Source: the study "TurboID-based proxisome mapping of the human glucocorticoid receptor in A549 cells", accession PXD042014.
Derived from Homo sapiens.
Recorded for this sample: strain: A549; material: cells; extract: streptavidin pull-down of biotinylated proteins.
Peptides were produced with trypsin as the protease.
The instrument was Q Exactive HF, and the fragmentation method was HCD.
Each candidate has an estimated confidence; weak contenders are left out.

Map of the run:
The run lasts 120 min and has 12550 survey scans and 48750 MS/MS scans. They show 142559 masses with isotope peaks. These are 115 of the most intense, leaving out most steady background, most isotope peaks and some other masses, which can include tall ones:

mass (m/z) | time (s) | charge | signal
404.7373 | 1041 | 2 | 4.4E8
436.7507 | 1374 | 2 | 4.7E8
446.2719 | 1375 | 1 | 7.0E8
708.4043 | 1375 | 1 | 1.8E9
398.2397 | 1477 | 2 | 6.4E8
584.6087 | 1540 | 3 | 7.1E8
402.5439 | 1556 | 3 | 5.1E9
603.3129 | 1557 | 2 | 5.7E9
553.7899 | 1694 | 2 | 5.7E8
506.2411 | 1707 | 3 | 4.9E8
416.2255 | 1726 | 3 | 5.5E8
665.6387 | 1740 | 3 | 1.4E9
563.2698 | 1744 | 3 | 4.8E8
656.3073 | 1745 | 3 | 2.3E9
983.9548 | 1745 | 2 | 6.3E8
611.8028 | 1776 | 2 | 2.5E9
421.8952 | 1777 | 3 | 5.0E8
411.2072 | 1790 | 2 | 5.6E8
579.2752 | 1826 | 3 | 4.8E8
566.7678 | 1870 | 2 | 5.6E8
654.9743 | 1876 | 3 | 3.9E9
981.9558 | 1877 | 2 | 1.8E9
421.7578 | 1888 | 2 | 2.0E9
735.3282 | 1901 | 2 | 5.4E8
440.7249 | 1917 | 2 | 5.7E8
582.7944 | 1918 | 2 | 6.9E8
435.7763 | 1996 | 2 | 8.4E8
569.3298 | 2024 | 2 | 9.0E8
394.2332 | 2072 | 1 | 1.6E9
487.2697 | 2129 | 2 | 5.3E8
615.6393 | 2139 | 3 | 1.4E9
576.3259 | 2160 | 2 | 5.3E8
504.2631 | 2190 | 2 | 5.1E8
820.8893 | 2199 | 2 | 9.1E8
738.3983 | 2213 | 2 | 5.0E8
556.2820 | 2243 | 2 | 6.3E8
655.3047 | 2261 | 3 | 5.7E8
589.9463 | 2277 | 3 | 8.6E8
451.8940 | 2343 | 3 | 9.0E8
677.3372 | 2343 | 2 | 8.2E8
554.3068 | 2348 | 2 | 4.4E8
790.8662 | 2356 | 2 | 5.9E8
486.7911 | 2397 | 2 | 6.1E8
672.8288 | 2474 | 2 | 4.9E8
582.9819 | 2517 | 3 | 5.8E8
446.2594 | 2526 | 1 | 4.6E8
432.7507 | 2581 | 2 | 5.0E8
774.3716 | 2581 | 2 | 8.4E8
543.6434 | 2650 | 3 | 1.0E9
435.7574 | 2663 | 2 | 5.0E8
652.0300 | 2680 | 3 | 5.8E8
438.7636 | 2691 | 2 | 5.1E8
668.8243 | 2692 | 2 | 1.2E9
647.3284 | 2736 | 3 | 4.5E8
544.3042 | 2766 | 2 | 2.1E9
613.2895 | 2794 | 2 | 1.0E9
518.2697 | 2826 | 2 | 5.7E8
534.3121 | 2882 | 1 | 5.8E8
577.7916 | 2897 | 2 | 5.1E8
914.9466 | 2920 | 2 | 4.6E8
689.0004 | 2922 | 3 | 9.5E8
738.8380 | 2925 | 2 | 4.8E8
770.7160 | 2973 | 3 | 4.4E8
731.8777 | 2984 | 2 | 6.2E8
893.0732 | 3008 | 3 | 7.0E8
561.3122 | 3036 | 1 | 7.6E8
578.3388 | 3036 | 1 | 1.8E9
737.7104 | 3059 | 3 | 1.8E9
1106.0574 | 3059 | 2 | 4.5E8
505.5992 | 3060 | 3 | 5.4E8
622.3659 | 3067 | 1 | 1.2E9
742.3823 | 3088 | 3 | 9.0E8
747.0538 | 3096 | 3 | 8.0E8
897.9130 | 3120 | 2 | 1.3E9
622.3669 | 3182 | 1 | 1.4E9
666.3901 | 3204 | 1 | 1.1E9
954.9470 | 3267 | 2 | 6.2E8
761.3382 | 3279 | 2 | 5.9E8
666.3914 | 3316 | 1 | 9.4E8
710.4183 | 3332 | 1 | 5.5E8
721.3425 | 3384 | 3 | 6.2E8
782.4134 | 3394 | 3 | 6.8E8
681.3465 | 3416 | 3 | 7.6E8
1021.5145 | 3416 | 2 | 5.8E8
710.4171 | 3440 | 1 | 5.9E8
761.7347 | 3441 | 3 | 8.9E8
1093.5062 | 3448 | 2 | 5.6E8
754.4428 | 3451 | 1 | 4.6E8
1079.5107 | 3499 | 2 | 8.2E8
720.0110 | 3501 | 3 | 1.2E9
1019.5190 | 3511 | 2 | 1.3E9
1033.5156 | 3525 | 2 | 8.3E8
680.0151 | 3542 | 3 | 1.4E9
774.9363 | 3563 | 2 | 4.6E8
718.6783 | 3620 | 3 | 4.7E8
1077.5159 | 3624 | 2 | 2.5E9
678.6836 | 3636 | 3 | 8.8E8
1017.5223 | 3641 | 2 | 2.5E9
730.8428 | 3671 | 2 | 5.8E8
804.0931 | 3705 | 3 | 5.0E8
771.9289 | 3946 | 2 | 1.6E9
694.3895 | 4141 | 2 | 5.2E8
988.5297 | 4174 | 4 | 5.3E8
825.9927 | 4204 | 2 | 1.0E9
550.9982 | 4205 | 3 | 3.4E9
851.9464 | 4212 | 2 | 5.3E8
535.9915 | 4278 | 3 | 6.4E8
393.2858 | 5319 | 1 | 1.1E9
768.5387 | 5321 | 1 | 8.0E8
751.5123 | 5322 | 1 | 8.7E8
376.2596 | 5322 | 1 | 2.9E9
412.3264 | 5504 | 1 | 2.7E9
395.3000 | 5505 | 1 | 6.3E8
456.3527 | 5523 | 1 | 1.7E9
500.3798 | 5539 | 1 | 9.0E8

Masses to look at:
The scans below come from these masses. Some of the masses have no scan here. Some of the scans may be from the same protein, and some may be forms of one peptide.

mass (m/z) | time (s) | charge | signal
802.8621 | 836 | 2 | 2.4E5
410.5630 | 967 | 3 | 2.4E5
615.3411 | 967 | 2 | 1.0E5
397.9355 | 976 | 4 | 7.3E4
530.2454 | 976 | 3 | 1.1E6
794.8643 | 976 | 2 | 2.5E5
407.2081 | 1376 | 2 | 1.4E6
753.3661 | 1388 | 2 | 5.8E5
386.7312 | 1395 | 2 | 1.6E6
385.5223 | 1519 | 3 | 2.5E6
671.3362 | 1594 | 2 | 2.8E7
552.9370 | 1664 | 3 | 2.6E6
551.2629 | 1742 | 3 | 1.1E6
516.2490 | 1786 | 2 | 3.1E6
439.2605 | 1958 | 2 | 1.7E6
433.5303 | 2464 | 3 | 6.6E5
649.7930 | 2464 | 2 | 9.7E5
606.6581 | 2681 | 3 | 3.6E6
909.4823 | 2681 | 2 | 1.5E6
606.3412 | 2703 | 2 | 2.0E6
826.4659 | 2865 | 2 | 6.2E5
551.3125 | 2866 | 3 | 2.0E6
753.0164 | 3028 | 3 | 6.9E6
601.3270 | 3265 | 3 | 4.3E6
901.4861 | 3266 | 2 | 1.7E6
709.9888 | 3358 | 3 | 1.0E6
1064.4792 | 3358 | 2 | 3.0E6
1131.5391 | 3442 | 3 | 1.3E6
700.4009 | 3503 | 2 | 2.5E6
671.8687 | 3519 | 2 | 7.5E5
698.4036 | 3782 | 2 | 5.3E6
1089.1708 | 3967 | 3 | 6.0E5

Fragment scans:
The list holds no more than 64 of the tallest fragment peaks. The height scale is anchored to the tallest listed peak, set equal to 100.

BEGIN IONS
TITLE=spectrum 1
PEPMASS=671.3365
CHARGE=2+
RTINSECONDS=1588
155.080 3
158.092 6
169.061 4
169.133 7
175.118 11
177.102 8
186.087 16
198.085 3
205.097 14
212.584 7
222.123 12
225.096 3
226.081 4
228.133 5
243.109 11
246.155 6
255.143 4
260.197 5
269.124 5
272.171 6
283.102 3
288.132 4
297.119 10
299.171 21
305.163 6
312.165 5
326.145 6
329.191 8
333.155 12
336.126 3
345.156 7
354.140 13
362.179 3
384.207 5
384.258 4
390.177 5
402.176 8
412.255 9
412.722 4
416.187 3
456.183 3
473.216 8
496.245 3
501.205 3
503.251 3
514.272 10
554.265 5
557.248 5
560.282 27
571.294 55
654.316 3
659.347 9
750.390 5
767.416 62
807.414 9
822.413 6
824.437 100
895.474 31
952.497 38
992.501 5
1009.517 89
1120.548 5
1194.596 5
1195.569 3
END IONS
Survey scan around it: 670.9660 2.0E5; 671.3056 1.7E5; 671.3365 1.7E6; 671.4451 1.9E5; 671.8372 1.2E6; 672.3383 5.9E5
Proposed peptides:
1. FGQGGAGPVGGQGPR [very high]
From: Splicing factor, proline- and glutamine-rich (SFPQ, P23246)
Annotation: 824.44: y9+, 1009.52: y12+, 767.42: y8+, 571.29: y6+, 952.50: y11+, 895.47: y10+, 186.09: GQ internal, 205.10: b2+, 333.16: b3+, 175.12: y1+, 243.11: GQG internal, 514.27: y5+, 807.41: y9-NH3+, 329.19: y3+, 177.10: a2+, 158.09: y1-NH3+, 272.17: y2+, 305.16: a3+, 384.21: y8++, 312.17: y3-NH3+, 1194.60: y14+, 554.27: y6-NH3+, 390.18: b4+, 557.25: b7-H2O+, 1120.55: y13-NH3+, 750.39: y8-NH3+, 412.72: y9++, 255.14: y2-NH3+, 362.18: a4+, 501.21: b6-NH3+, 155.08: GP internal

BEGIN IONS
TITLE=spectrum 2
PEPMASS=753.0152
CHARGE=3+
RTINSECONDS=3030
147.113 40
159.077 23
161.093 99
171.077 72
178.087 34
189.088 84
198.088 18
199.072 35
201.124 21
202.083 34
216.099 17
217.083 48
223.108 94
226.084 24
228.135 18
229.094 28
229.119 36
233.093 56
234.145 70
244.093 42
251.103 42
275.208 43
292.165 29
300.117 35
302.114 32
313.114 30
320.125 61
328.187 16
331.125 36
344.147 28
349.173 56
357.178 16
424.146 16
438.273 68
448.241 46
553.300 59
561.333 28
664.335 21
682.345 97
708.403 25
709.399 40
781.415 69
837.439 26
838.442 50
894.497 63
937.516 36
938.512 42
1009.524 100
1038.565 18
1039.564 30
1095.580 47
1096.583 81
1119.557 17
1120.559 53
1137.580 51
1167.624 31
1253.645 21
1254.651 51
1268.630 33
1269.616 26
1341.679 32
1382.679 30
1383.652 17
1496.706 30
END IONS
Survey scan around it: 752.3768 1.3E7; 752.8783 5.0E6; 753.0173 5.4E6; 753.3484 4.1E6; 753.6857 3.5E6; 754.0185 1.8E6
Proposed peptides:
1. TSQN[Deamidated]SELNNMQDLVEDYKK [low]
2. TSQ[Deamidated]NSELNNMQDLVEDYKK [low]
3. TSQNSELNN[Deamidated]MQDLVEDYKK [very low]
From: Keratin, type II cytoskeletal 2 epidermal (KRT2, P35908) (or a close relative), a common contaminant
Annotation (best match): 1009.52: y8+, 161.09: a2+, 682.35: y5+, 189.09: b2+, 171.08: b2-H2O+, 781.42: y6+, 438.27: y3+, 894.50: y7+, 553.30: y4+, 1120.56: y9-NH3+, 1137.58: y9+, 275.21: y2+, 147.11: y1+, 331.13: SQN[Deamidated] internal, 300.12: b3-NH3+, 1268.63: y10+, 313.11: SQN[Deamidated]-H2O internal, 1382.68: y11+, 1496.71: y12+, 344.15: VED internal, 664.34: y5-H2O+, 357.18: ELN internal, 328.19: DLV internal

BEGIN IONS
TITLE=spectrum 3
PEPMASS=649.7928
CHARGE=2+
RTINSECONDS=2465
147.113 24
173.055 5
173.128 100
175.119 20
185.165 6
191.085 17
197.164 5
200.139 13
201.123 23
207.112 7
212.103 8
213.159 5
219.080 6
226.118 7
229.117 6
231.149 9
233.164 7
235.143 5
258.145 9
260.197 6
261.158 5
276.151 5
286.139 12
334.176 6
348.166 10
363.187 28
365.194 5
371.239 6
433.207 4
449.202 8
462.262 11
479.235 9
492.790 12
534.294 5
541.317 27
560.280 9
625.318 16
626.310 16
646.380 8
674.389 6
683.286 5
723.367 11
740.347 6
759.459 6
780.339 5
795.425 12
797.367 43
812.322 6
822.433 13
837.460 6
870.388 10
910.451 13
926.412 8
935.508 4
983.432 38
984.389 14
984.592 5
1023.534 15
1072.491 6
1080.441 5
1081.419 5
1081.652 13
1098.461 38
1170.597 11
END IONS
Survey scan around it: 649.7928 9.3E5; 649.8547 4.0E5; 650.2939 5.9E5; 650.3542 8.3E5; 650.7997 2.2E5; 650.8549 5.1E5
Proposed peptides:
1. SLDGEGNFNW[Trp->Kynurenin]R [high]
From: Myoferlin (MYOF, Q9NZM1)
Annotation: 173.13: a2+, 797.37: y6+, 983.43: y8+, 1098.46: y9+, 201.12: b2+, 175.12: y1+, 626.31: y4+, 286.14: LDG internal, 348.17: y2-NH3+, 479.24: y3+, 926.41: y7+, 740.35: y5+, 229.12: LD internal, 365.19: y2+, 1080.44: y9-H2O+, 780.34: y6-NH3+, 173.06: DG internal

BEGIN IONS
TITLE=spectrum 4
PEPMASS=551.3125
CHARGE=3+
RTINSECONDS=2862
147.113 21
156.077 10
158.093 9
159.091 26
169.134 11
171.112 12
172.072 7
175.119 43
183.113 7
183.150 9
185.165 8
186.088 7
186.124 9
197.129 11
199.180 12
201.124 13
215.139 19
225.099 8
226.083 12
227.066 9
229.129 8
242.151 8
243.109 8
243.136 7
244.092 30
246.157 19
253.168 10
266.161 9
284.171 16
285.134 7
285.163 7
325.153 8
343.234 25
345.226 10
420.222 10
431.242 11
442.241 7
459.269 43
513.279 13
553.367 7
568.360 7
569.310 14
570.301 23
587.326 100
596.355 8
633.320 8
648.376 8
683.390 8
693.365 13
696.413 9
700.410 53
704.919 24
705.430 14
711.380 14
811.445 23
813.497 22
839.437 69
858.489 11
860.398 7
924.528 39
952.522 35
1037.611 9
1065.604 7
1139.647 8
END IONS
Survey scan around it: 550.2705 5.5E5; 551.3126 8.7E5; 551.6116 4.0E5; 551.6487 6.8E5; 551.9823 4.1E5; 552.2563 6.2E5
Proposed peptides:
1. DQLRPTQLLQNVAR [very high]
From: Myoferlin (MYOF, Q9NZM1)
Annotation: 587.33: y5+, 839.44: b7+, 700.41: y6+, 175.12: y1+, 459.27: y4+, 924.53: y8-NH3+, 952.52: b8+, 244.09: b2+, 704.92: y12++, 570.30: y5-NH3+, 811.45: a7+, 813.50: y7+, 246.16: y2+, 711.38: b6+, 693.37: b6-H2O+, 513.28: b4+, 226.08: b2-H2O+, 171.11: VA internal, 420.22: b7++, 345.23: y3+, 158.09: y1-NH3+, 1037.61: a9+, 227.07: b2-NH3+, 696.41: y12-NH3++, 243.11: QN internal, 1139.65: y10+, 242.15: QL internal, 648.38: y11++, 229.13: y2-NH3+, 683.39: y6-NH3+, 1065.60: b9+, 442.24: y4-NH3+

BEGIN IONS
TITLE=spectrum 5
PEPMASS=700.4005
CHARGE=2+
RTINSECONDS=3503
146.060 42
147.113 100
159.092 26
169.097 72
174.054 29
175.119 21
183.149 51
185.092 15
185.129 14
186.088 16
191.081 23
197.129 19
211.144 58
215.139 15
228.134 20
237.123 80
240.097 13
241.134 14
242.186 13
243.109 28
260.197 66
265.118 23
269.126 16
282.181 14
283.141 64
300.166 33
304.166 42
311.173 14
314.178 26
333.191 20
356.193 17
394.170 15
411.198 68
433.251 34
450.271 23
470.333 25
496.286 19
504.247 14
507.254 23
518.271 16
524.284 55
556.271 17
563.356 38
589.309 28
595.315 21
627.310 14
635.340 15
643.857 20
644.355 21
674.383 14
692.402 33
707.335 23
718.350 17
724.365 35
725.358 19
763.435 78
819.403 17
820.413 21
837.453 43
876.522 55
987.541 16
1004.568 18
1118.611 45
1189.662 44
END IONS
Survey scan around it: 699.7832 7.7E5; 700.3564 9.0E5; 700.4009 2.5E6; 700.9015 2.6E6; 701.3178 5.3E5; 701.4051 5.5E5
Proposed peptides:
1. IPANQLAELW[Trp->Kynurenin]LK [high]
From: Myoferlin (MYOF, Q9NZM1)
Annotation: 147.11: y1+, 763.44: y6+, 169.10: PA internal, 411.20: PANQ internal, 260.20: y2+, 283.14: PAN internal, 211.14: b2+, 524.28: b5+, 876.52: y7+, 183.15: a2+, 1118.61: y9+, 1189.66: y10+, 837.45: b8+, 304.17: LW[Trp->Kynurenin] internal, 563.36: y4+, 433.25: y3-NH3+, 692.40: y5+, 243.11: NQ internal, 159.09: immonium W, 507.25: b5-NH3+, 450.27: y3+, 644.36: y11++ M+1, 820.41: b8-NH3+, 643.86: y11++, 496.29: a5+, 1004.57: y8+, 356.19: NQL internal, 186.09: AN internal, 987.54: y8-NH3+, 635.34: y11-NH3++, 674.38: y5-H2O+, 504.25: AELW[Trp->Kynurenin] internal, 185.13: LA internal, 282.18: b3+, 242.19: y2-H2O+

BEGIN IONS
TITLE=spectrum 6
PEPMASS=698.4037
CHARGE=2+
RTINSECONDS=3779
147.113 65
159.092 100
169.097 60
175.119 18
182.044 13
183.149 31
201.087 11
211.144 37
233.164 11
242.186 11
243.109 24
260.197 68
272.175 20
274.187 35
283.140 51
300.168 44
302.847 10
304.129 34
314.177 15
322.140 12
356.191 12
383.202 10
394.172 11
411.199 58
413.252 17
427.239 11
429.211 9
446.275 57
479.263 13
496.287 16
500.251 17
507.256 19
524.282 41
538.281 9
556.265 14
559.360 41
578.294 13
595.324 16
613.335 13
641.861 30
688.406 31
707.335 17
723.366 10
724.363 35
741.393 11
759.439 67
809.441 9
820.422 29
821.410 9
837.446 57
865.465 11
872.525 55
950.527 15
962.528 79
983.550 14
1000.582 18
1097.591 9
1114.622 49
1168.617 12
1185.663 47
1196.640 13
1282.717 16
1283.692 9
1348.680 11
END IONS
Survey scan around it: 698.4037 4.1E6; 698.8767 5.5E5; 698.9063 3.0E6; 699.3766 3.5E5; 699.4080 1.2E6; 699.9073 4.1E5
Relative to scan 5, the neutral mass is about 3.99 Da lighter. Recurring here: that scan's b2+, b5+, b8+, y1+ and y2+. Shifted by that mass: that scan's y3+ to 446.28, y4+ to 559.36, y5+ to 688.41, y6+ to 759.44, y7+ to 872.53.
Proposed peptides:
1. IPANQLAELWLK [very high]
From: Myoferlin (MYOF, Q9NZM1)
Annotation: 159.09: immonium W, 260.20: y2+, 759.44: y6+, 147.11: y1+, 169.10: PA internal, 411.20: PANQ internal, 446.28: y3+, 837.45: b8+, 872.53: y7+, 283.14: PAN internal, 1114.62: y9+, 1185.66: y10+, 300.17: LW internal, 559.36: y4+, 524.28: b5+, 211.14: b2+, 183.15: a2+, 688.41: y5+, 641.86: y11++, 820.42: b8-NH3+, 243.11: NQ internal, 272.18: LW-CO internal, 507.26: b5-NH3+, 1000.58: y8+, 500.25: AELW internal, 413.25: LWL internal, 595.32: PANQLA internal, 1282.72: y11+, 496.29: a5+, 950.53: b9+, 983.55: y8-NH3+, 356.19: NQL internal, 242.19: y2-H2O+, 201.09: AE internal, 1097.59: y9-NH3+, 429.21: ELW internal

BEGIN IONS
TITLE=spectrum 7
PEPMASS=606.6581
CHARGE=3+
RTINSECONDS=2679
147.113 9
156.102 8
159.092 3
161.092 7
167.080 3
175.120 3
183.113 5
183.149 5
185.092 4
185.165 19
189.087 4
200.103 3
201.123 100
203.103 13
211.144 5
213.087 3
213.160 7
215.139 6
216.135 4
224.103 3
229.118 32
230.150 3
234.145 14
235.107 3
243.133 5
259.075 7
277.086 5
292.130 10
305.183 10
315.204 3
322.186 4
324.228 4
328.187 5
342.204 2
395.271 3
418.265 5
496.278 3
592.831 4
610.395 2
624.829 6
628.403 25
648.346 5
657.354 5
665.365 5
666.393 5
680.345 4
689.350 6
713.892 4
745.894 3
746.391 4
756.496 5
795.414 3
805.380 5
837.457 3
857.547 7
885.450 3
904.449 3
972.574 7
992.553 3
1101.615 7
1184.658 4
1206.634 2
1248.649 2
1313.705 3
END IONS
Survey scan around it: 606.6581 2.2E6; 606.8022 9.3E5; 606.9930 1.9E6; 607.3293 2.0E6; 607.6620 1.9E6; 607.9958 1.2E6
Proposed peptides:
1. DIVIEM[Oxidation]EDTKPLLASK [very high]
From: Myoferlin (MYOF, Q9NZM1)
Annotation: 201.12: a2+, 229.12: b2+, 628.40: y6+, 234.15: y2+, 305.18: y3+, 147.11: y1+, 857.55: y8+, 1101.62: y10+, 972.57: y9+, 259.08: EM[Oxidation]-H2O internal, 215.14: IE-CO internal, 624.83: y11++, 689.35: y12++, 277.09: EM[Oxidation] internal, 756.50: y7+, 243.13: IE internal, 328.19: b3+, 418.27: y4+, 211.14: PL internal, 657.35: y12-CH4SO++, 183.15: PL-CO internal, 680.35: y12-H2O++, 324.23: PLL internal, 592.83: y11-CH4SO++, 746.39: y13++ M+1, 1184.66: y11-CH4SO+, 713.89: y13-CH4SO++, 216.14: y2-H2O+, 745.89: y13++, 230.15: TK internal, 610.40: y6-H2O+, 1248.65: y11+, 342.20: VIE internal
Likely also present: LVARPEPATGYTLEFR/3 at m/z 607.33, with 175.12: y1+, 213.16: b2+, 322.19: y2+, 665.37: y5+, 666.39: b6+, 885.45: y7+, 992.55: b10+

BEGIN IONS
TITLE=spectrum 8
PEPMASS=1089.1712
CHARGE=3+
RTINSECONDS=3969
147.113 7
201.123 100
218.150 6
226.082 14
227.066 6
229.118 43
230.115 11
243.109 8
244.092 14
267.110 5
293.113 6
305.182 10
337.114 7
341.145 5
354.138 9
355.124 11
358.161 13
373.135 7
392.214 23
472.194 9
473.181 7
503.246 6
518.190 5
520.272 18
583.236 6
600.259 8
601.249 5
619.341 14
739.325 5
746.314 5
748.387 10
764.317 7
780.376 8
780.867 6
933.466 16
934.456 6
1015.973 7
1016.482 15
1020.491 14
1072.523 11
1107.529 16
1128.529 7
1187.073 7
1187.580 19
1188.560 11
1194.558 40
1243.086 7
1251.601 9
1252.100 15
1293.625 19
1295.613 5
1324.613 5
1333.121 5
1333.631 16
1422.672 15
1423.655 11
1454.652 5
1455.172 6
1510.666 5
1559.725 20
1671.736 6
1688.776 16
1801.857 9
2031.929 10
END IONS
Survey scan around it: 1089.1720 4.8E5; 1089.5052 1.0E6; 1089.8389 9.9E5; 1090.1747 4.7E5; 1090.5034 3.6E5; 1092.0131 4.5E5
Proposed peptides:
1. DIEN[Deamidated]QYETQITQIEHEVSSSGQEVQSSAK [high]
From: Keratin, type I cytoskeletal 9 (KRT9, P35527) (or a close relative), a common contaminant
Annotation: 201.12: a2+, 229.12: b2+, 1194.56: y12+, 392.21: y4+, 1559.73: y15+, 1293.63: y13+, 1187.58: y22++ M+1, 520.27: y5+, 1688.78: y16+, 1107.53: y11+, 933.47: y9+, 1422.67: y14+, 1252.10: y23++ M+1, 1016.48: y19++ M+1, 1020.49: y10+, 244.09: N[Deamidated]Q internal, 619.34: y6+, 358.16: b3+, 355.12: EN[Deamidated]Q-H2O internal, 230.12: TQ internal, 1072.52: y20++, 748.39: y7+, 305.18: y3+, 1251.60: y23++, 1801.86: y17+, 780.38: y15++, 473.18: b4+, 1187.07: y22++, 764.32: b6+, 1015.97: y19++, 373.14: EN[Deamidated]Q internal, 1243.09: y23-NH3++, 147.11: y1+, 218.15: y2+, 293.11: YE internal, 1671.74: y16-NH3+, 583.24: b5-H2O+, 503.25: y5-NH3+, 1510.67: y27-NH3++, 267.11: EH internal, 1324.61: y24-NH3++, 601.25: b5+, 1333.12: y24++

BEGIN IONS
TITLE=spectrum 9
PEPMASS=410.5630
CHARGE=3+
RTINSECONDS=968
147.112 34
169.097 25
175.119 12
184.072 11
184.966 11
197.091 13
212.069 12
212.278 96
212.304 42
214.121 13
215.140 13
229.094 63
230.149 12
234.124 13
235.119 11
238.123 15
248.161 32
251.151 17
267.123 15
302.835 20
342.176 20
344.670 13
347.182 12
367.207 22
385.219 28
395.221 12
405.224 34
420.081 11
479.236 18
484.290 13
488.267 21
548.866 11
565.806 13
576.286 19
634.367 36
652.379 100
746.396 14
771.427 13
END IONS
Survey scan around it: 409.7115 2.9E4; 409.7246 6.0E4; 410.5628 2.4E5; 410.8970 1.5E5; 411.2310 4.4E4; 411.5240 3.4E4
Proposed peptides:
1. VNNIHPAVHTK [very high]
From: Lysine-specific demethylase 6A (KDM6A, O15550) (or a close relative)
Annotation: 652.38: y6+, 634.37: y6-H2O+, 147.11: y1+, 405.22: HPAV internal, 248.16: y2+, 385.22: y3+, 367.21: y3-H2O+, 342.18: NNI internal, 479.24: NNIH internal, 746.40: b7+, 197.09: b2-NH3+, 771.43: y7-H2O+, 484.29: y4+, 565.81: y10++, 214.12: b2+, 395.22: y7++, 230.15: y2-H2O+

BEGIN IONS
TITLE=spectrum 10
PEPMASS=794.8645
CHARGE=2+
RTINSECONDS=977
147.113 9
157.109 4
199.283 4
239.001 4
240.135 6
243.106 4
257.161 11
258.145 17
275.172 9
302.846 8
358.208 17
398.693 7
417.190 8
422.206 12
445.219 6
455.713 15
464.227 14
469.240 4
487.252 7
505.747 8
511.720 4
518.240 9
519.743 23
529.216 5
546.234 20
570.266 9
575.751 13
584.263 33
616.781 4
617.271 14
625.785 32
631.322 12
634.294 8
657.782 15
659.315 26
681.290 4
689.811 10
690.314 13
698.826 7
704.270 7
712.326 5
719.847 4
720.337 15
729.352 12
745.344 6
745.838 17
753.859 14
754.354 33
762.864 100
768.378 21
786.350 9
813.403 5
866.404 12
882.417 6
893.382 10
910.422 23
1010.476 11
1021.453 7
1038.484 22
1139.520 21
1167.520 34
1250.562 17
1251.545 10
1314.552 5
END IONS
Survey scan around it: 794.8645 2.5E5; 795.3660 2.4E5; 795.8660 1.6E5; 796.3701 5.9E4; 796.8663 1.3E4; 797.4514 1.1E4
Proposed peptides:
1. RMEELHNQEM[Oxidation]QK [very high]
From: Splicing factor, proline- and glutamine-rich (SFPQ, P23246)
Annotation: 762.86: prec-CH4SO++, 1167.52: b9+, 584.26: b9++, 659.32: b5+, 910.42: b7+, 519.74: b8++, 1038.48: b8+, 1139.52: a9+, 546.23: b4+, 1250.56: b10-CH4SO+, 358.21: y3-CH4SO+, 258.15: y2-NH3+, 657.78: b10++, 455.71: b7++, 575.75: b9-NH3++, 422.21: y3+, 631.32: a5+, 729.35: y6-CH4SO+, 1010.48: a8+, 257.16: y2-H2O+, 893.38: b7-NH3+, 786.35: prec-NH3++, 518.24: a4+, 147.11: y1+, 275.17: y2+, 417.19: b3+, 398.69: b6++, 1021.45: b8-NH3+, 487.25: y4-CH4SO+, 1314.55: b10+, 529.22: b4-NH3+

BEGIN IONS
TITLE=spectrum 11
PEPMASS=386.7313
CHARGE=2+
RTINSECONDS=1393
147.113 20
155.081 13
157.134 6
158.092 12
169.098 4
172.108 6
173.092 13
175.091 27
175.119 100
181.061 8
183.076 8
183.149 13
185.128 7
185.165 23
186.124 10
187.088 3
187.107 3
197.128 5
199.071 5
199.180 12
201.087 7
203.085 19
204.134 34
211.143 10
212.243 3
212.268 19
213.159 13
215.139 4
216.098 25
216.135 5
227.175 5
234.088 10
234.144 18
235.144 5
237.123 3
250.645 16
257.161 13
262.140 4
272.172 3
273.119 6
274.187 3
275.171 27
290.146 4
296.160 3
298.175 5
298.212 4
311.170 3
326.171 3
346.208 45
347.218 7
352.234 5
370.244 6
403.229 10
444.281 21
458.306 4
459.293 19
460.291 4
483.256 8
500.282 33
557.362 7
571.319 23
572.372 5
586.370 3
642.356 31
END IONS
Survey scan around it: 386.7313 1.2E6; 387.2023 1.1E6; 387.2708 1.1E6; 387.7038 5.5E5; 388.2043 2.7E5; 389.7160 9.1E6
Proposed peptides:
1. EALIAAGK [very high]
From: Lysine-specific demethylase 6A (KDM6A, O15550)
Annotation: 346.21: y4+, 204.13: y2+, 275.17: y3+, 147.11: y1+, 459.29: y5+, 257.16: y3-H2O+, 173.09: a2+, 186.12: y2-H2O+, 183.08: b2-H2O+, 201.09: b2+, 572.37: y6+, 298.21: ALI internal, 187.11: y2-NH3+, 296.16: b3-H2O+
Likely also present: MAAPIDR/2 at m/z 387.20, with 175.12: y1+, 203.09: b2+, 290.15: y2+, 403.23: y3+, 500.28: y4+, 571.32: y5+, 642.36: y6+

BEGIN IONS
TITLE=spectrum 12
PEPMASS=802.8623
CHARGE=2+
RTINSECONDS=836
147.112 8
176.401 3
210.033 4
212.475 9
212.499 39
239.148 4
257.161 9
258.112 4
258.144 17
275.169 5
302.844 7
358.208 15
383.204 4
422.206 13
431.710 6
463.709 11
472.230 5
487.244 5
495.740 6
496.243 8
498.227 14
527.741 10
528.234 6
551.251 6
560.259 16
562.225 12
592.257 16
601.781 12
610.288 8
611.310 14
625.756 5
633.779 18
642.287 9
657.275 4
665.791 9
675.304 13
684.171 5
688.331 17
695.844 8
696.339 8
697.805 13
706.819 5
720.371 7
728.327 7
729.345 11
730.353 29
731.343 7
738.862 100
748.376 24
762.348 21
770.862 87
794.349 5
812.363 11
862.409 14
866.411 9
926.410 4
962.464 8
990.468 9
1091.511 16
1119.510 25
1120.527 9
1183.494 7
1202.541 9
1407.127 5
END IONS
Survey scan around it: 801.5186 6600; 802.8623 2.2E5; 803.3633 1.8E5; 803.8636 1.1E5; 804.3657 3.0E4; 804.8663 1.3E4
Against scan 10, this peptide measures about 16.00 Da heavier. Shared peaks include scan 10's y1+, y2+ and y3+. Shifted by that mass, divided by the ion's charge: that scan's b4+ to 562.23, b5+ to 675.30, b7+ to 926.41, b7++ to 463.71, b8++ to 527.74.
Proposed peptides:
1. RM[Oxidation]EELHNQEM[Oxidation]QK [very high]
From: Splicing factor, proline- and glutamine-rich (SFPQ, P23246)
Annotation: 770.86: prec-CH4SO++, 1119.51: b9-CH4SO+, 258.14: y2-NH3+, 592.26: b9++, 358.21: y3-CH4SO+, 498.23: b4-CH4SO+, 611.31: b5-CH4SO+, 862.41: b7-CH4SO+, 422.21: y3+, 675.30: b5+, 562.23: b4+, 812.36: b6+, 463.71: b7++, 729.35: y6-CH4SO+, 527.74: b8++, 866.41: y7-CH4SO+, 990.47: b8-CH4SO+, 642.29: y10-H2O++, 257.16: y2-H2O+, 147.11: y1+, 1183.49: b9+, 551.25: y4+, 275.17: y2+, 794.35: prec-NH3++, 926.41: b7+, 657.28: b10-NH3++

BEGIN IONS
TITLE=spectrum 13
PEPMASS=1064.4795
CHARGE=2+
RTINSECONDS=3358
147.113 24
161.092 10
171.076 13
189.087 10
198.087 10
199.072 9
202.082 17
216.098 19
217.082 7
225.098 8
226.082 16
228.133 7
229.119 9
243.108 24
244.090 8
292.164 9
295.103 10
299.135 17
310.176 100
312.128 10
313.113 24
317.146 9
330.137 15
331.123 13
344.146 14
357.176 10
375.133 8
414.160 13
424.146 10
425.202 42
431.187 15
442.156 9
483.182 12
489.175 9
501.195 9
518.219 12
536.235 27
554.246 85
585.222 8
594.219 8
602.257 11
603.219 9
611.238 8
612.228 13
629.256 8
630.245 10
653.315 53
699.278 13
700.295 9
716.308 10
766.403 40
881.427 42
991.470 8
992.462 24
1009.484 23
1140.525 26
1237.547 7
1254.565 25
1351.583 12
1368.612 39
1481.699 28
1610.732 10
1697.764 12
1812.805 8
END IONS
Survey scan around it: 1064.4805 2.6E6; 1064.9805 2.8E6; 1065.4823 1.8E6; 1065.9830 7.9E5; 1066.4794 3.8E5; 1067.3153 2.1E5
Proposed peptides:
1. TSQNSELNNMQDLVEDYK [very high]
From: Keratin, type II cytoskeletal 2 epidermal (KRT2, P35908) (or a close relative), a common contaminant
Annotation: 310.18: y2+, 554.25: y4+, 653.32: y5+, 425.20: y3+, 881.43: y7+, 766.40: y6+, 1368.61: y11+, 1481.70: y12+, 536.24: y4-H2O+, 1140.53: y9+, 1254.57: y10+, 147.11: y1+, 243.11: QN internal, 313.11: NSE-H2O internal, 992.46: y8-NH3+, 1009.48: y8+, 216.10: SQ internal, 299.14: b3-H2O+, 202.08: NS internal, 431.19: b4+, 344.15: VED internal, 331.12: NSE internal, 414.16: b4-NH3+, 171.08: b2-H2O+, 1351.58: y11-NH3+, 518.22: b5+, 1697.76: y14+, 198.09: SQ-H2O internal, 1610.73: y13+, 189.09: b2+, 357.18: ELN internal, 161.09: a2+, 199.07: SE-H2O internal, 489.18: NMQD internal, 229.12: DL internal, 292.16: y2-H2O+, 501.20: b5-NH3+, 317.15: b3+, 244.09: QD internal, 629.26: b6-H2O+, 991.47: y8-H2O+, 375.13: MQD internal, 217.08: SE internal, 228.13: LN internal, 1237.55: y10-NH3+

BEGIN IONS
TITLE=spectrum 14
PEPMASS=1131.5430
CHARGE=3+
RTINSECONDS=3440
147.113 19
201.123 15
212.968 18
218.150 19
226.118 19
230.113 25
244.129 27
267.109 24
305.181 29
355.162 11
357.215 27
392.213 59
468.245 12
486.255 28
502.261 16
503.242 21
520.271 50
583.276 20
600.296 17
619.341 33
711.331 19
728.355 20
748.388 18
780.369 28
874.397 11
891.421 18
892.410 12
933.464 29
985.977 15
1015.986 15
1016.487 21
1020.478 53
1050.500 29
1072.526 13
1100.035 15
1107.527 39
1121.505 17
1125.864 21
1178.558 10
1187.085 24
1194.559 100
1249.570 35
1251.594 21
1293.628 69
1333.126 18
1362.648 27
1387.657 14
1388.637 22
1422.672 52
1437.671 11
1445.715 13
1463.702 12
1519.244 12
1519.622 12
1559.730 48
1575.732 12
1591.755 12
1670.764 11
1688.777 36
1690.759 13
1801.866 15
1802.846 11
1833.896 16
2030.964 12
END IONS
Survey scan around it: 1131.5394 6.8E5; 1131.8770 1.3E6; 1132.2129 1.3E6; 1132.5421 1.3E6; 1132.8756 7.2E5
Compared with scan 8, this peptide measures about 127.12 Da heavier. Shared peaks include that scan's y15+, y15++, y16+, y17+, y19++, y20++, y23++ and y24++. Moved by the same mass: scan 8's b4+ to 600.30 (b5+ here), b5+ to 728.36 (b6+ here), b6+ to 891.42 (b7+ here).
Proposed peptides:
1. KDIENQYETQITQIEHEVSSSGQEVQSSAK [very high]
From: Keratin, type I cytoskeletal 9 (KRT9, P35527) (or a close relative), a common contaminant
Annotation: 1194.56: y12+, 1293.63: y13+, 392.21: y4+, 1020.48: b8+, 1422.67: y14+, 520.27: y5+, 1559.73: y15+, 1107.53: y11+, 1688.78: y16+, 1249.57: b10+, 619.34: y6+, 305.18: y3+, 933.46: y9+, 1050.50: b17++, 780.37: y15++, 486.26: b4+, 1362.65: b11+, 357.22: b3+, 244.13: b2+, 230.11: TQ internal, 267.11: EH internal, 1388.64: y25-NH3++, 1125.86: prec-NH3+++, 503.24: y5-NH3+, 1251.59: y23++, 1016.49: y19++ M+1, 583.28: b5-NH3+, 728.36: b6+, 218.15: y2+, 226.12: b2-H2O+, 147.11: y1+, 711.33: b6-NH3+, 891.42: b7+, 748.39: y7+, 1333.13: y24++, 1121.51: b9+, 600.30: b5+, 1833.90: b15+, 502.26: y5-H2O+, 985.98: b16++, 1100.04: b18++, 1015.99: y19++, 201.12: y2-NH3+, 1801.87: y17+, 1387.66: b24++, 1072.53: y20++, 2030.96: y19+, 1463.70: b12+, 468.25: b4-H2O+, 1591.76: b13+, 874.40: b7-NH3+, 1670.76: y16-H2O+, 1178.56: b20-NH3++

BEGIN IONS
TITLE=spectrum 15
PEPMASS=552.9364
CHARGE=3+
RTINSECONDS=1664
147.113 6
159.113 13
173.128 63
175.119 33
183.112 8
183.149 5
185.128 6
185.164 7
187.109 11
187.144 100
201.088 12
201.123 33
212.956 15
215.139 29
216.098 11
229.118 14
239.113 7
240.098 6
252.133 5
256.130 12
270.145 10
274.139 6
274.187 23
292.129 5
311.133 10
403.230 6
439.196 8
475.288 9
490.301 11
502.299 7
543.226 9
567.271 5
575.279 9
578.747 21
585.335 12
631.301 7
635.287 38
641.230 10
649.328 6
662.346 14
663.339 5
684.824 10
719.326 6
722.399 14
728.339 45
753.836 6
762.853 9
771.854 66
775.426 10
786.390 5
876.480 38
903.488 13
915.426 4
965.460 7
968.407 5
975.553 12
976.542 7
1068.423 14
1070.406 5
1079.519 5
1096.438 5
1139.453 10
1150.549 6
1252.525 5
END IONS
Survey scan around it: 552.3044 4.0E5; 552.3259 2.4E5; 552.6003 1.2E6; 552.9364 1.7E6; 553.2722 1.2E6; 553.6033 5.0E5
Proposed peptides:
1. TLVEANNEHM[Oxidation]VEVR [very high]
From: Lysine-specific demethylase 6A (KDM6A, O15550) (or a close relative)
Annotation: 187.14: a2+, 175.12: y1+, 215.14: b2+, 274.19: y2+, 585.34: y5-CH4SO+, 502.30: y4+, 649.33: y5+, 403.23: y3+, 786.39: y6+, 1079.52: y9-CH4SO+, 915.43: y7+

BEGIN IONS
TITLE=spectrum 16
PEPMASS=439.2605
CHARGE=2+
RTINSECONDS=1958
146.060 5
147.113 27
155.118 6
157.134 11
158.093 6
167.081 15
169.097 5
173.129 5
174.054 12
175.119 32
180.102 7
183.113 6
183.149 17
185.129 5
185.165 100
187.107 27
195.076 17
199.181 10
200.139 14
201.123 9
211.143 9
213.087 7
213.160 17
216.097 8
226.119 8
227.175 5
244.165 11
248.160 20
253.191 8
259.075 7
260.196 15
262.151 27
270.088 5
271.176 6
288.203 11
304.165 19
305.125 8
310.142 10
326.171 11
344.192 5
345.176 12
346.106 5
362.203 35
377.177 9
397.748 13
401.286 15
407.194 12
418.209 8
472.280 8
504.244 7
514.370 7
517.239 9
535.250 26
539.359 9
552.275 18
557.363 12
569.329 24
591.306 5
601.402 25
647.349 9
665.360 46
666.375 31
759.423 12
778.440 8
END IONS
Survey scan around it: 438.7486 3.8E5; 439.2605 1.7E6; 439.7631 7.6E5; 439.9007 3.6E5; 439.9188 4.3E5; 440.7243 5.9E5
Proposed peptides:
1. VIIW[Trp->Kynurenin]NTK [high]
From: Myoferlin (MYOF, Q9NZM1)
Annotation: 185.17: a2+, 665.36: y5+, 362.20: y3+, 147.11: y1+, 535.25: y4-NH3+, 248.16: y2+, 552.28: y4+, 213.16: b2+, 345.18: y3-NH3+, 647.35: y5-H2O+, 418.21: IW[Trp->Kynurenin]N internal, 778.44: y6+, 344.19: y3-H2O+

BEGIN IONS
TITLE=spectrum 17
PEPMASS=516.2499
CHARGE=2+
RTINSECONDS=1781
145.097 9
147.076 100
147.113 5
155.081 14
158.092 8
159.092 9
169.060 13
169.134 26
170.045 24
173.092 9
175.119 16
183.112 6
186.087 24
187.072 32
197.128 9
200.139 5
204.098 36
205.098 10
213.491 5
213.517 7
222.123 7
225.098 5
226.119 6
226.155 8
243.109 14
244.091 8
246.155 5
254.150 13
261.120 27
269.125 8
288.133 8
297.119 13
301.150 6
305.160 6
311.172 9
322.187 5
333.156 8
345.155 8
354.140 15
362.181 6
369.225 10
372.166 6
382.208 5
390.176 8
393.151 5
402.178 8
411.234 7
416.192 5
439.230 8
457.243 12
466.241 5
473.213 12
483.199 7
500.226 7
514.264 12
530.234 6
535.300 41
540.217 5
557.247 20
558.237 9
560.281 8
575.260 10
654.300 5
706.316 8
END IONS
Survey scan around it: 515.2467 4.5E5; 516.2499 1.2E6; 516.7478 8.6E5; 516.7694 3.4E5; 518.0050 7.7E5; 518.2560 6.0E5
Compared with scan 1, this peptide measures about 310.17 Da lighter. The peaks in common include that scan's b2+, b3+ and b4+. Moved by the same mass: that scan's y5+ to 204.10 (y2+ here), y6+ to 261.12 (y3+ here), y8+ to 457.24 (y5+ here), y9+ to 514.26 (y6+ here).
Proposed peptides:
1. FGQGGAGPVGGQ [very high]
From: Splicing factor, proline- and glutamine-rich (SFPQ, P23246)
Annotation: 147.08: y1+, 204.10: y2+, 187.07: y2-NH3+, 261.12: y3+, 169.13: PV-CO internal, 186.09: y2-H2O+, 557.25: b7-H2O+, 243.11: y3-H2O+, 155.08: GP internal, 254.15: GPV internal, 457.24: y5+, 514.26: y6+, 205.10: b2+, 575.26: b7+, 311.17: GPVG internal, 558.24: b7-NH3+, 197.13: PV internal, 244.09: y3-NH3+, 333.16: b3+, 390.18: b4+, 500.23: b6-H2O+, 372.17: b4-H2O+, 305.16: a3+, 226.12: AGP internal, 362.18: a4+, 654.30: b8-H2O+

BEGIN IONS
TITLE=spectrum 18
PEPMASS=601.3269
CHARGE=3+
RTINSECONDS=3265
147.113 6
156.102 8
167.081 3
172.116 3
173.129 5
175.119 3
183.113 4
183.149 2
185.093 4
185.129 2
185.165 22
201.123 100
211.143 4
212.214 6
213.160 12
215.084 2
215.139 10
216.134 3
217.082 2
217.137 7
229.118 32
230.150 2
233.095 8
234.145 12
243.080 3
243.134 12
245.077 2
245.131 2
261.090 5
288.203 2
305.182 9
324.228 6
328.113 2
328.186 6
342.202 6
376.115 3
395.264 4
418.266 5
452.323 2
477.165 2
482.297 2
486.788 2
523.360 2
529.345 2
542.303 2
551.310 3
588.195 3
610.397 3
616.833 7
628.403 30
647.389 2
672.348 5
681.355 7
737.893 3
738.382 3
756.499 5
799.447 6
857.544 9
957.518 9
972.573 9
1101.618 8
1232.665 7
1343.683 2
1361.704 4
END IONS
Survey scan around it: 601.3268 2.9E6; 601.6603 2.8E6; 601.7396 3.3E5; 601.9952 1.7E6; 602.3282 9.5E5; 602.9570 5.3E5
Compared with scan 7, this peptide measures about 15.99 Da lighter. Shared peaks include scan 7's y2+, y3+, y4+, y6+, y7+, y8+, y9+ and y10+. Shifted by that mass, divided by the ion's charge: that scan's y11+ to 1232.67, y11++ to 616.83, y12++ to 681.36, y13++ to 737.89.
Proposed peptides:
1. DIVIEMEDTKPLLASK [very high]
From: Myoferlin (MYOF, Q9NZM1)
Annotation: 201.12: a2+, 229.12: b2+, 628.40: y6+, 185.17: IV-CO internal, 243.13: IE internal, 213.16: IV internal, 234.15: y2+, 215.14: IE-CO internal, 972.57: y9+, 305.18: y3+, 857.54: y8+, 1101.62: y10+, 233.10: EM-CO internal, 616.83: y11++, 1232.67: y11+, 681.36: y12++, 328.19: b3+, 147.11: y1+, 324.23: PLL internal, 342.20: VIE internal, 261.09: EM internal, 756.50: y7+, 672.35: y12-H2O++, 418.27: y4+, 1361.70: y12+, 395.26: PLLA internal, 211.14: PL internal, 243.08: EM-H2O internal, 610.40: y6-H2O+, 216.13: y2-H2O+, 737.89: y13++, 376.12: MED internal, 551.31: y10++, 230.15: TK internal, 183.15: PL-CO internal, 542.30: y10-H2O++, 452.32: KPLL internal, 217.08: DT internal, 482.30: PLLAS internal, 477.17: MEDT internal, 1343.68: y12-H2O+, 486.79: y9++, 245.08: ED internal, 185.13: LA internal

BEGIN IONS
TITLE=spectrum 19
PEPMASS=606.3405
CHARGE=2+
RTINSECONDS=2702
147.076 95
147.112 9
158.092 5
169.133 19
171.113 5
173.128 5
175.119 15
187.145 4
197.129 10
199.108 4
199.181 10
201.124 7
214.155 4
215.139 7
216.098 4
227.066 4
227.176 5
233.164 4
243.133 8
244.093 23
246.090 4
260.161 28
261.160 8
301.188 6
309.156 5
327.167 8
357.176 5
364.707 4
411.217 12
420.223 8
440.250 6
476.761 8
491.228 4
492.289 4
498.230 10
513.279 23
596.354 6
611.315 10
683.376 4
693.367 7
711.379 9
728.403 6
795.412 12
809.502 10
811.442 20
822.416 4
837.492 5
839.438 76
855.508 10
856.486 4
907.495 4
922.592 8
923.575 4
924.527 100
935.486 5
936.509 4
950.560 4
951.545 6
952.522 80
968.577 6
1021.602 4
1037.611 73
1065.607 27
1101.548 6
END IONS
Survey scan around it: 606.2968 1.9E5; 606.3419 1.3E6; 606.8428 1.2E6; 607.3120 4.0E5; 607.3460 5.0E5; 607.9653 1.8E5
Relative to scan 4, the neutral mass is about 440.25 Da lighter. Recurring here: scan 4's b2+, b4+, b6+, b7+, b7++, b8+ and b9+. Moved by the same mass: that scan's y5+ to 147.08 (y1+ here), y6+ to 260.16 (y2+ here).
Proposed peptides:
1. DQLRPTQLLQ [very high]
From: Myoferlin (MYOF, Q9NZM1)
Annotation: 924.53: a8+, 147.08: y1+, 952.52: b8+, 839.44: b7+, 1037.61: a9+, 260.16: y2+, 1065.61: b9+, 513.28: b4+, 244.09: b2+, 811.44: a7+, 411.22: b7-H2O++, 199.18: LL-CO internal, 855.51: y7+, 711.38: b6+, 243.13: y2-NH3+, 420.22: b7++, 476.76: b8++, 327.17: PTQ internal, 693.37: b6-H2O+, 440.25: PTQL internal, 357.18: b3+, 227.18: LL internal, 837.49: y7-H2O+, 171.11: PT-CO internal, 309.16: PTQ-H2O internal, 227.07: b2-NH3+, 822.42: b7-NH3+, 199.11: PT internal, 216.10: a2+

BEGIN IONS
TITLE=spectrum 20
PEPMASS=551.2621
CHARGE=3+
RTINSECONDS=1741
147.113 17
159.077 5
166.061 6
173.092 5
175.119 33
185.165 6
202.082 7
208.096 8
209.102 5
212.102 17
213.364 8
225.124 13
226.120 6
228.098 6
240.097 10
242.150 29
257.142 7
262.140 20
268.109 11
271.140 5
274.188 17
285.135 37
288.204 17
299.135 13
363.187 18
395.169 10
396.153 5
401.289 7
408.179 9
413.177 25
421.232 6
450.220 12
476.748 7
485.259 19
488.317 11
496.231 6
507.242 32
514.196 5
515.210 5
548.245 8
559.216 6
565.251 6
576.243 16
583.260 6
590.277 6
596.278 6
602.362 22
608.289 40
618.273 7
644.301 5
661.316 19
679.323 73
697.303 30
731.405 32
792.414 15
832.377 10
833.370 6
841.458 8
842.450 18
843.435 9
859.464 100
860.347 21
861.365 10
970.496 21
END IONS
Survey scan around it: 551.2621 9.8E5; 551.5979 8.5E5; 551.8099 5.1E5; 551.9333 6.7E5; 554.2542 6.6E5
Proposed peptides:
1. FHPNSNYLATGSTDK [very high]
From: TAF5-like RNA polymerase II p300/CBP-associated factor-associated factor 65 kDa subunit 5L (TAF5L, O75529)
Annotation: 679.32: y7+, 608.29: y6+, 285.14: b2+, 507.24: y5+, 697.30: b6+, 413.18: PNSN internal, 262.14: y2+, 661.32: y7-H2O+, 363.19: y3+, 147.11: y1+, 576.24: PNSNY internal, 792.41: y8+, 299.14: PNS internal, 450.22: y4+, 257.14: a2+, 583.26: b5+, 590.28: y6-H2O+, 496.23: b4+, 565.25: b5-H2O+, 173.09: y3-H2O++

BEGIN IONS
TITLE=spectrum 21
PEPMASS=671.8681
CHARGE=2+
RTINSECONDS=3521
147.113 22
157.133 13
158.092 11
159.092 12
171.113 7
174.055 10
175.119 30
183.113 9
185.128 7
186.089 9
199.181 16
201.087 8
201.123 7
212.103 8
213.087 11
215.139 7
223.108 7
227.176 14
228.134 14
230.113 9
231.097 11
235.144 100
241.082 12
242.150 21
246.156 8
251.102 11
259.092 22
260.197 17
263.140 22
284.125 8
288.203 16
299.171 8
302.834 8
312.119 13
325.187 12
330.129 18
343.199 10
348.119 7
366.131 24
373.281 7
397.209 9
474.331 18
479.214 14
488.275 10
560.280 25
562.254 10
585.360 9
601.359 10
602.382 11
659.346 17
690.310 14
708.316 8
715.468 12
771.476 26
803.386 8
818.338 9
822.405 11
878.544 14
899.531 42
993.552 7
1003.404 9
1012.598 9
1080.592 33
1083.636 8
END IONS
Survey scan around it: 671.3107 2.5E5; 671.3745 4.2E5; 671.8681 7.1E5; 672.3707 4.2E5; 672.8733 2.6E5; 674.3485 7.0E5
Proposed peptides:
1. VYSDYLQTILK [very high]
From: PC-esterase domain-containing protein 1B (PCED1B, Q96HM7)
Annotation: 235.14: a2+, 1080.59: y9+, 366.13: YSD internal, 263.14: b2+, 147.11: y1+, 474.33: y4+, 260.20: y2+, 878.54: y7+, 479.21: SDYL internal, 325.19: LQT-H2O internal, 715.47: y6+, 602.38: y5+, 343.20: LQT internal, 488.28: y8-H2O++, 585.36: y5-NH3+, 993.55: y8+, 348.12: YSD-H2O internal, 373.28: y3+

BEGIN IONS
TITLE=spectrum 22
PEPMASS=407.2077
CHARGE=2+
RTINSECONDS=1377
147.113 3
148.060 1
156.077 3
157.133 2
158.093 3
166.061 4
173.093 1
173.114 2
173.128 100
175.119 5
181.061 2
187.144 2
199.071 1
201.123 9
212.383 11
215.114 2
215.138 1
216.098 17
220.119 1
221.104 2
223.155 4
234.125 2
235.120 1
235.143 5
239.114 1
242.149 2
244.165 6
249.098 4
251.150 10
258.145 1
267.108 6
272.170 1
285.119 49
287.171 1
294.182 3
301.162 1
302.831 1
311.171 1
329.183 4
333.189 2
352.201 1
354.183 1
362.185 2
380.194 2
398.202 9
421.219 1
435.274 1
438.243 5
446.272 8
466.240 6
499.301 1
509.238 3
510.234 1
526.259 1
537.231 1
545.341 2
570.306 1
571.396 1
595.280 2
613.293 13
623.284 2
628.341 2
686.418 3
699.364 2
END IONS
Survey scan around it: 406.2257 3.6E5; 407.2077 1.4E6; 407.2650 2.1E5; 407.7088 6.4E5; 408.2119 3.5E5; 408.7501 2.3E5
Proposed peptides:
1. SLSQIHE [very high]
From: Myoferlin (MYOF, Q9NZM1)
Annotation: 173.13: a2+, 285.12: y2+, 216.10: SQ internal, 613.29: y5+, 251.15: IH internal, 201.12: b2+, 398.20: y3+, 267.11: y2-H2O+, 466.24: SQIH internal, 223.16: IH-CO internal, 329.18: LSQ internal, 509.24: y4-NH3+, 380.19: y3-H2O+, 242.15: QI internal, 595.28: y5-H2O+, 148.06: y1+, 311.17: LSQ-H2O internal, 526.26: y4+

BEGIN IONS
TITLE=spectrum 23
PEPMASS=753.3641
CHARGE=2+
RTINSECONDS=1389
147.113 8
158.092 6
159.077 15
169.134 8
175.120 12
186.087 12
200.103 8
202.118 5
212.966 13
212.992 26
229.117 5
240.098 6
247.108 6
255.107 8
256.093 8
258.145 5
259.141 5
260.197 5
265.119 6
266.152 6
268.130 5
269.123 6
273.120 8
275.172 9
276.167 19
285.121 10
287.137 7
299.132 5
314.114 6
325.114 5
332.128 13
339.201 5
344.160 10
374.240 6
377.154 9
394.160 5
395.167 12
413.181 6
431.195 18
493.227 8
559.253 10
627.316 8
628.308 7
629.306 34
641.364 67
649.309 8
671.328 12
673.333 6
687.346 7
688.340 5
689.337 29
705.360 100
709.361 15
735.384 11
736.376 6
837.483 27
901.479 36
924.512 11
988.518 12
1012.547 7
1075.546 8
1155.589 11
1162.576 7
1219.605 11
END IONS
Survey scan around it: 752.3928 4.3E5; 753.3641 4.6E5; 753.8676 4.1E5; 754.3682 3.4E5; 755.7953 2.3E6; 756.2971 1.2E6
Proposed peptides:
1. SAQGSSSPVPSM[Oxidation]VQK [very high]
From: Nuclear pore complex protein Nup214 (NUP214, P35658)
Annotation: 705.36: y6+, 641.36: y6-CH4SO+, 901.48: y8+, 837.48: y8-CH4SO+, 431.20: b5+, 159.08: b2+, 332.13: PSM[Oxidation] internal, 988.52: y9+, 1219.61: y12+, 924.51: y9-CH4SO+, 344.16: b4+, 559.25: PSM[Oxidation]VQ internal, 275.17: y2+, 1075.55: y10+, 627.32: PVPSM[Oxidation]V internal, 255.11: QGS-H2O internal, 147.11: y1+, 273.12: QGS internal, 687.35: y6-H2O+, 287.14: b3+, 1162.58: y11+, 413.18: b5-H2O+, 374.24: y3+, 269.12: b3-H2O+, 259.14: a3+, 688.34: y6-NH3+, 258.15: y2-NH3+

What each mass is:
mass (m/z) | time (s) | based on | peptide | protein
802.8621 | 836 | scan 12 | RM[Oxidation]EELHNQEM[Oxidation]QK | SFPQ
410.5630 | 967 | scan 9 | VNNIHPAVHTK | KDM6A (or a close relative)
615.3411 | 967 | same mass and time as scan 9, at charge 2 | VNNIHPAVHTK | KDM6A (or a close relative)
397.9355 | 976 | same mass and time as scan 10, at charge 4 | RMEELHNQEM[Oxidation]QK | SFPQ
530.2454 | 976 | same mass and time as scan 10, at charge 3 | RMEELHNQEM[Oxidation]QK | SFPQ
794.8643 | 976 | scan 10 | RMEELHNQEM[Oxidation]QK | SFPQ
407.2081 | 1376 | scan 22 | SLSQIHE | MYOF
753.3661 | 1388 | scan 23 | SAQGSSSPVPSM[Oxidation]VQK | NUP214
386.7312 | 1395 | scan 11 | EALIAAGK | KDM6A
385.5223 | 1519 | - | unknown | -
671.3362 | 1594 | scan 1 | FGQGGAGPVGGQGPR | SFPQ
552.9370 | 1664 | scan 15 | TLVEANNEHM[Oxidation]VEVR | KDM6A (or a close relative)
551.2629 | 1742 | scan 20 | FHPNSNYLATGSTDK | TAF5L
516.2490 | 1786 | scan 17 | FGQGGAGPVGGQ | SFPQ
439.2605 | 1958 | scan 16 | VIIW[Trp->Kynurenin]NTK | MYOF
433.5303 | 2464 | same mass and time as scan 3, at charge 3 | SLDGEGNFNW[Trp->Kynurenin]R | MYOF
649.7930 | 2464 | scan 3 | SLDGEGNFNW[Trp->Kynurenin]R | MYOF
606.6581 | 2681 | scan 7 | DIVIEM[Oxidation]EDTKPLLASK | MYOF
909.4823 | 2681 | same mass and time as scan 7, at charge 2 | DIVIEM[Oxidation]EDTKPLLASK | MYOF
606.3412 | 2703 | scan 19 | DQLRPTQLLQ | MYOF
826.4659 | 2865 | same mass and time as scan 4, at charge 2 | DQLRPTQLLQNVAR | MYOF
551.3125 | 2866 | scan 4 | DQLRPTQLLQNVAR | MYOF
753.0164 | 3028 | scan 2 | TSQN[Deamidated]SELNNMQDLVEDYKK (site uncertain) | KRT2 (or a close relative), a contaminant
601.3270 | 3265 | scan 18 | DIVIEMEDTKPLLASK | MYOF
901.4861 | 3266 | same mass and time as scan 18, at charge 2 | DIVIEMEDTKPLLASK | MYOF
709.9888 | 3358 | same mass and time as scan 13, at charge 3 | TSQNSELNNMQDLVEDYK | KRT2 (or a close relative), a contaminant
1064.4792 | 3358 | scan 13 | TSQNSELNNMQDLVEDYK | KRT2 (or a close relative), a contaminant
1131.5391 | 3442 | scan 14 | KDIENQYETQITQIEHEVSSSGQEVQSSAK | KRT9 (or a close relative), a contaminant
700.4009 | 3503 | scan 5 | IPANQLAELW[Trp->Kynurenin]LK | MYOF
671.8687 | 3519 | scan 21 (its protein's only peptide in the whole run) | VYSDYLQTILK | PCED1B (rests on one peptide)
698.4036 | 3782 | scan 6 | IPANQLAELWLK | MYOF
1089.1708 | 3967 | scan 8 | DIEN[Deamidated]QYETQITQIEHEVSSSGQEVQSSAK | KRT9 (or a close relative), a contaminant

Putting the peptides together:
- Scans 1, 10, 12 and 17: 3 peptides of Splicing factor, proline- and glutamine-rich (SFPQ, P23246). These scans cover residues 548-559 and 667-681 of its 707 residues.
- Scans 2 and 13: 2 peptides of Keratin, type II cytoskeletal 2 epidermal (KRT2, P35908), a common contaminant. These scans cover residues 248-266 of its 639 residues.
- Scans 3, 4, 5, 6, 7, 16, 18, 19 and 22: 7 peptides of Myoferlin (MYOF, Q9NZM1). These scans cover residues 682-693, 729-735, 1427-1442, 1669-1682, 1792-1798 and 1837-1847 of its 2061 residues.
- Scans 8 and 14: 2 peptides of Keratin, type I cytoskeletal 9 (KRT9, P35527), a common contaminant. These scans cover residues 339-368 of its 623 residues.
- Scans 9, 11 and 15: 3 peptides of Lysine-specific demethylase 6A (KDM6A, O15550). These scans cover residues 800-810, 988-1001 and 1308-1315 of its 1401 residues. 2 of the peptides could also come from a close relative.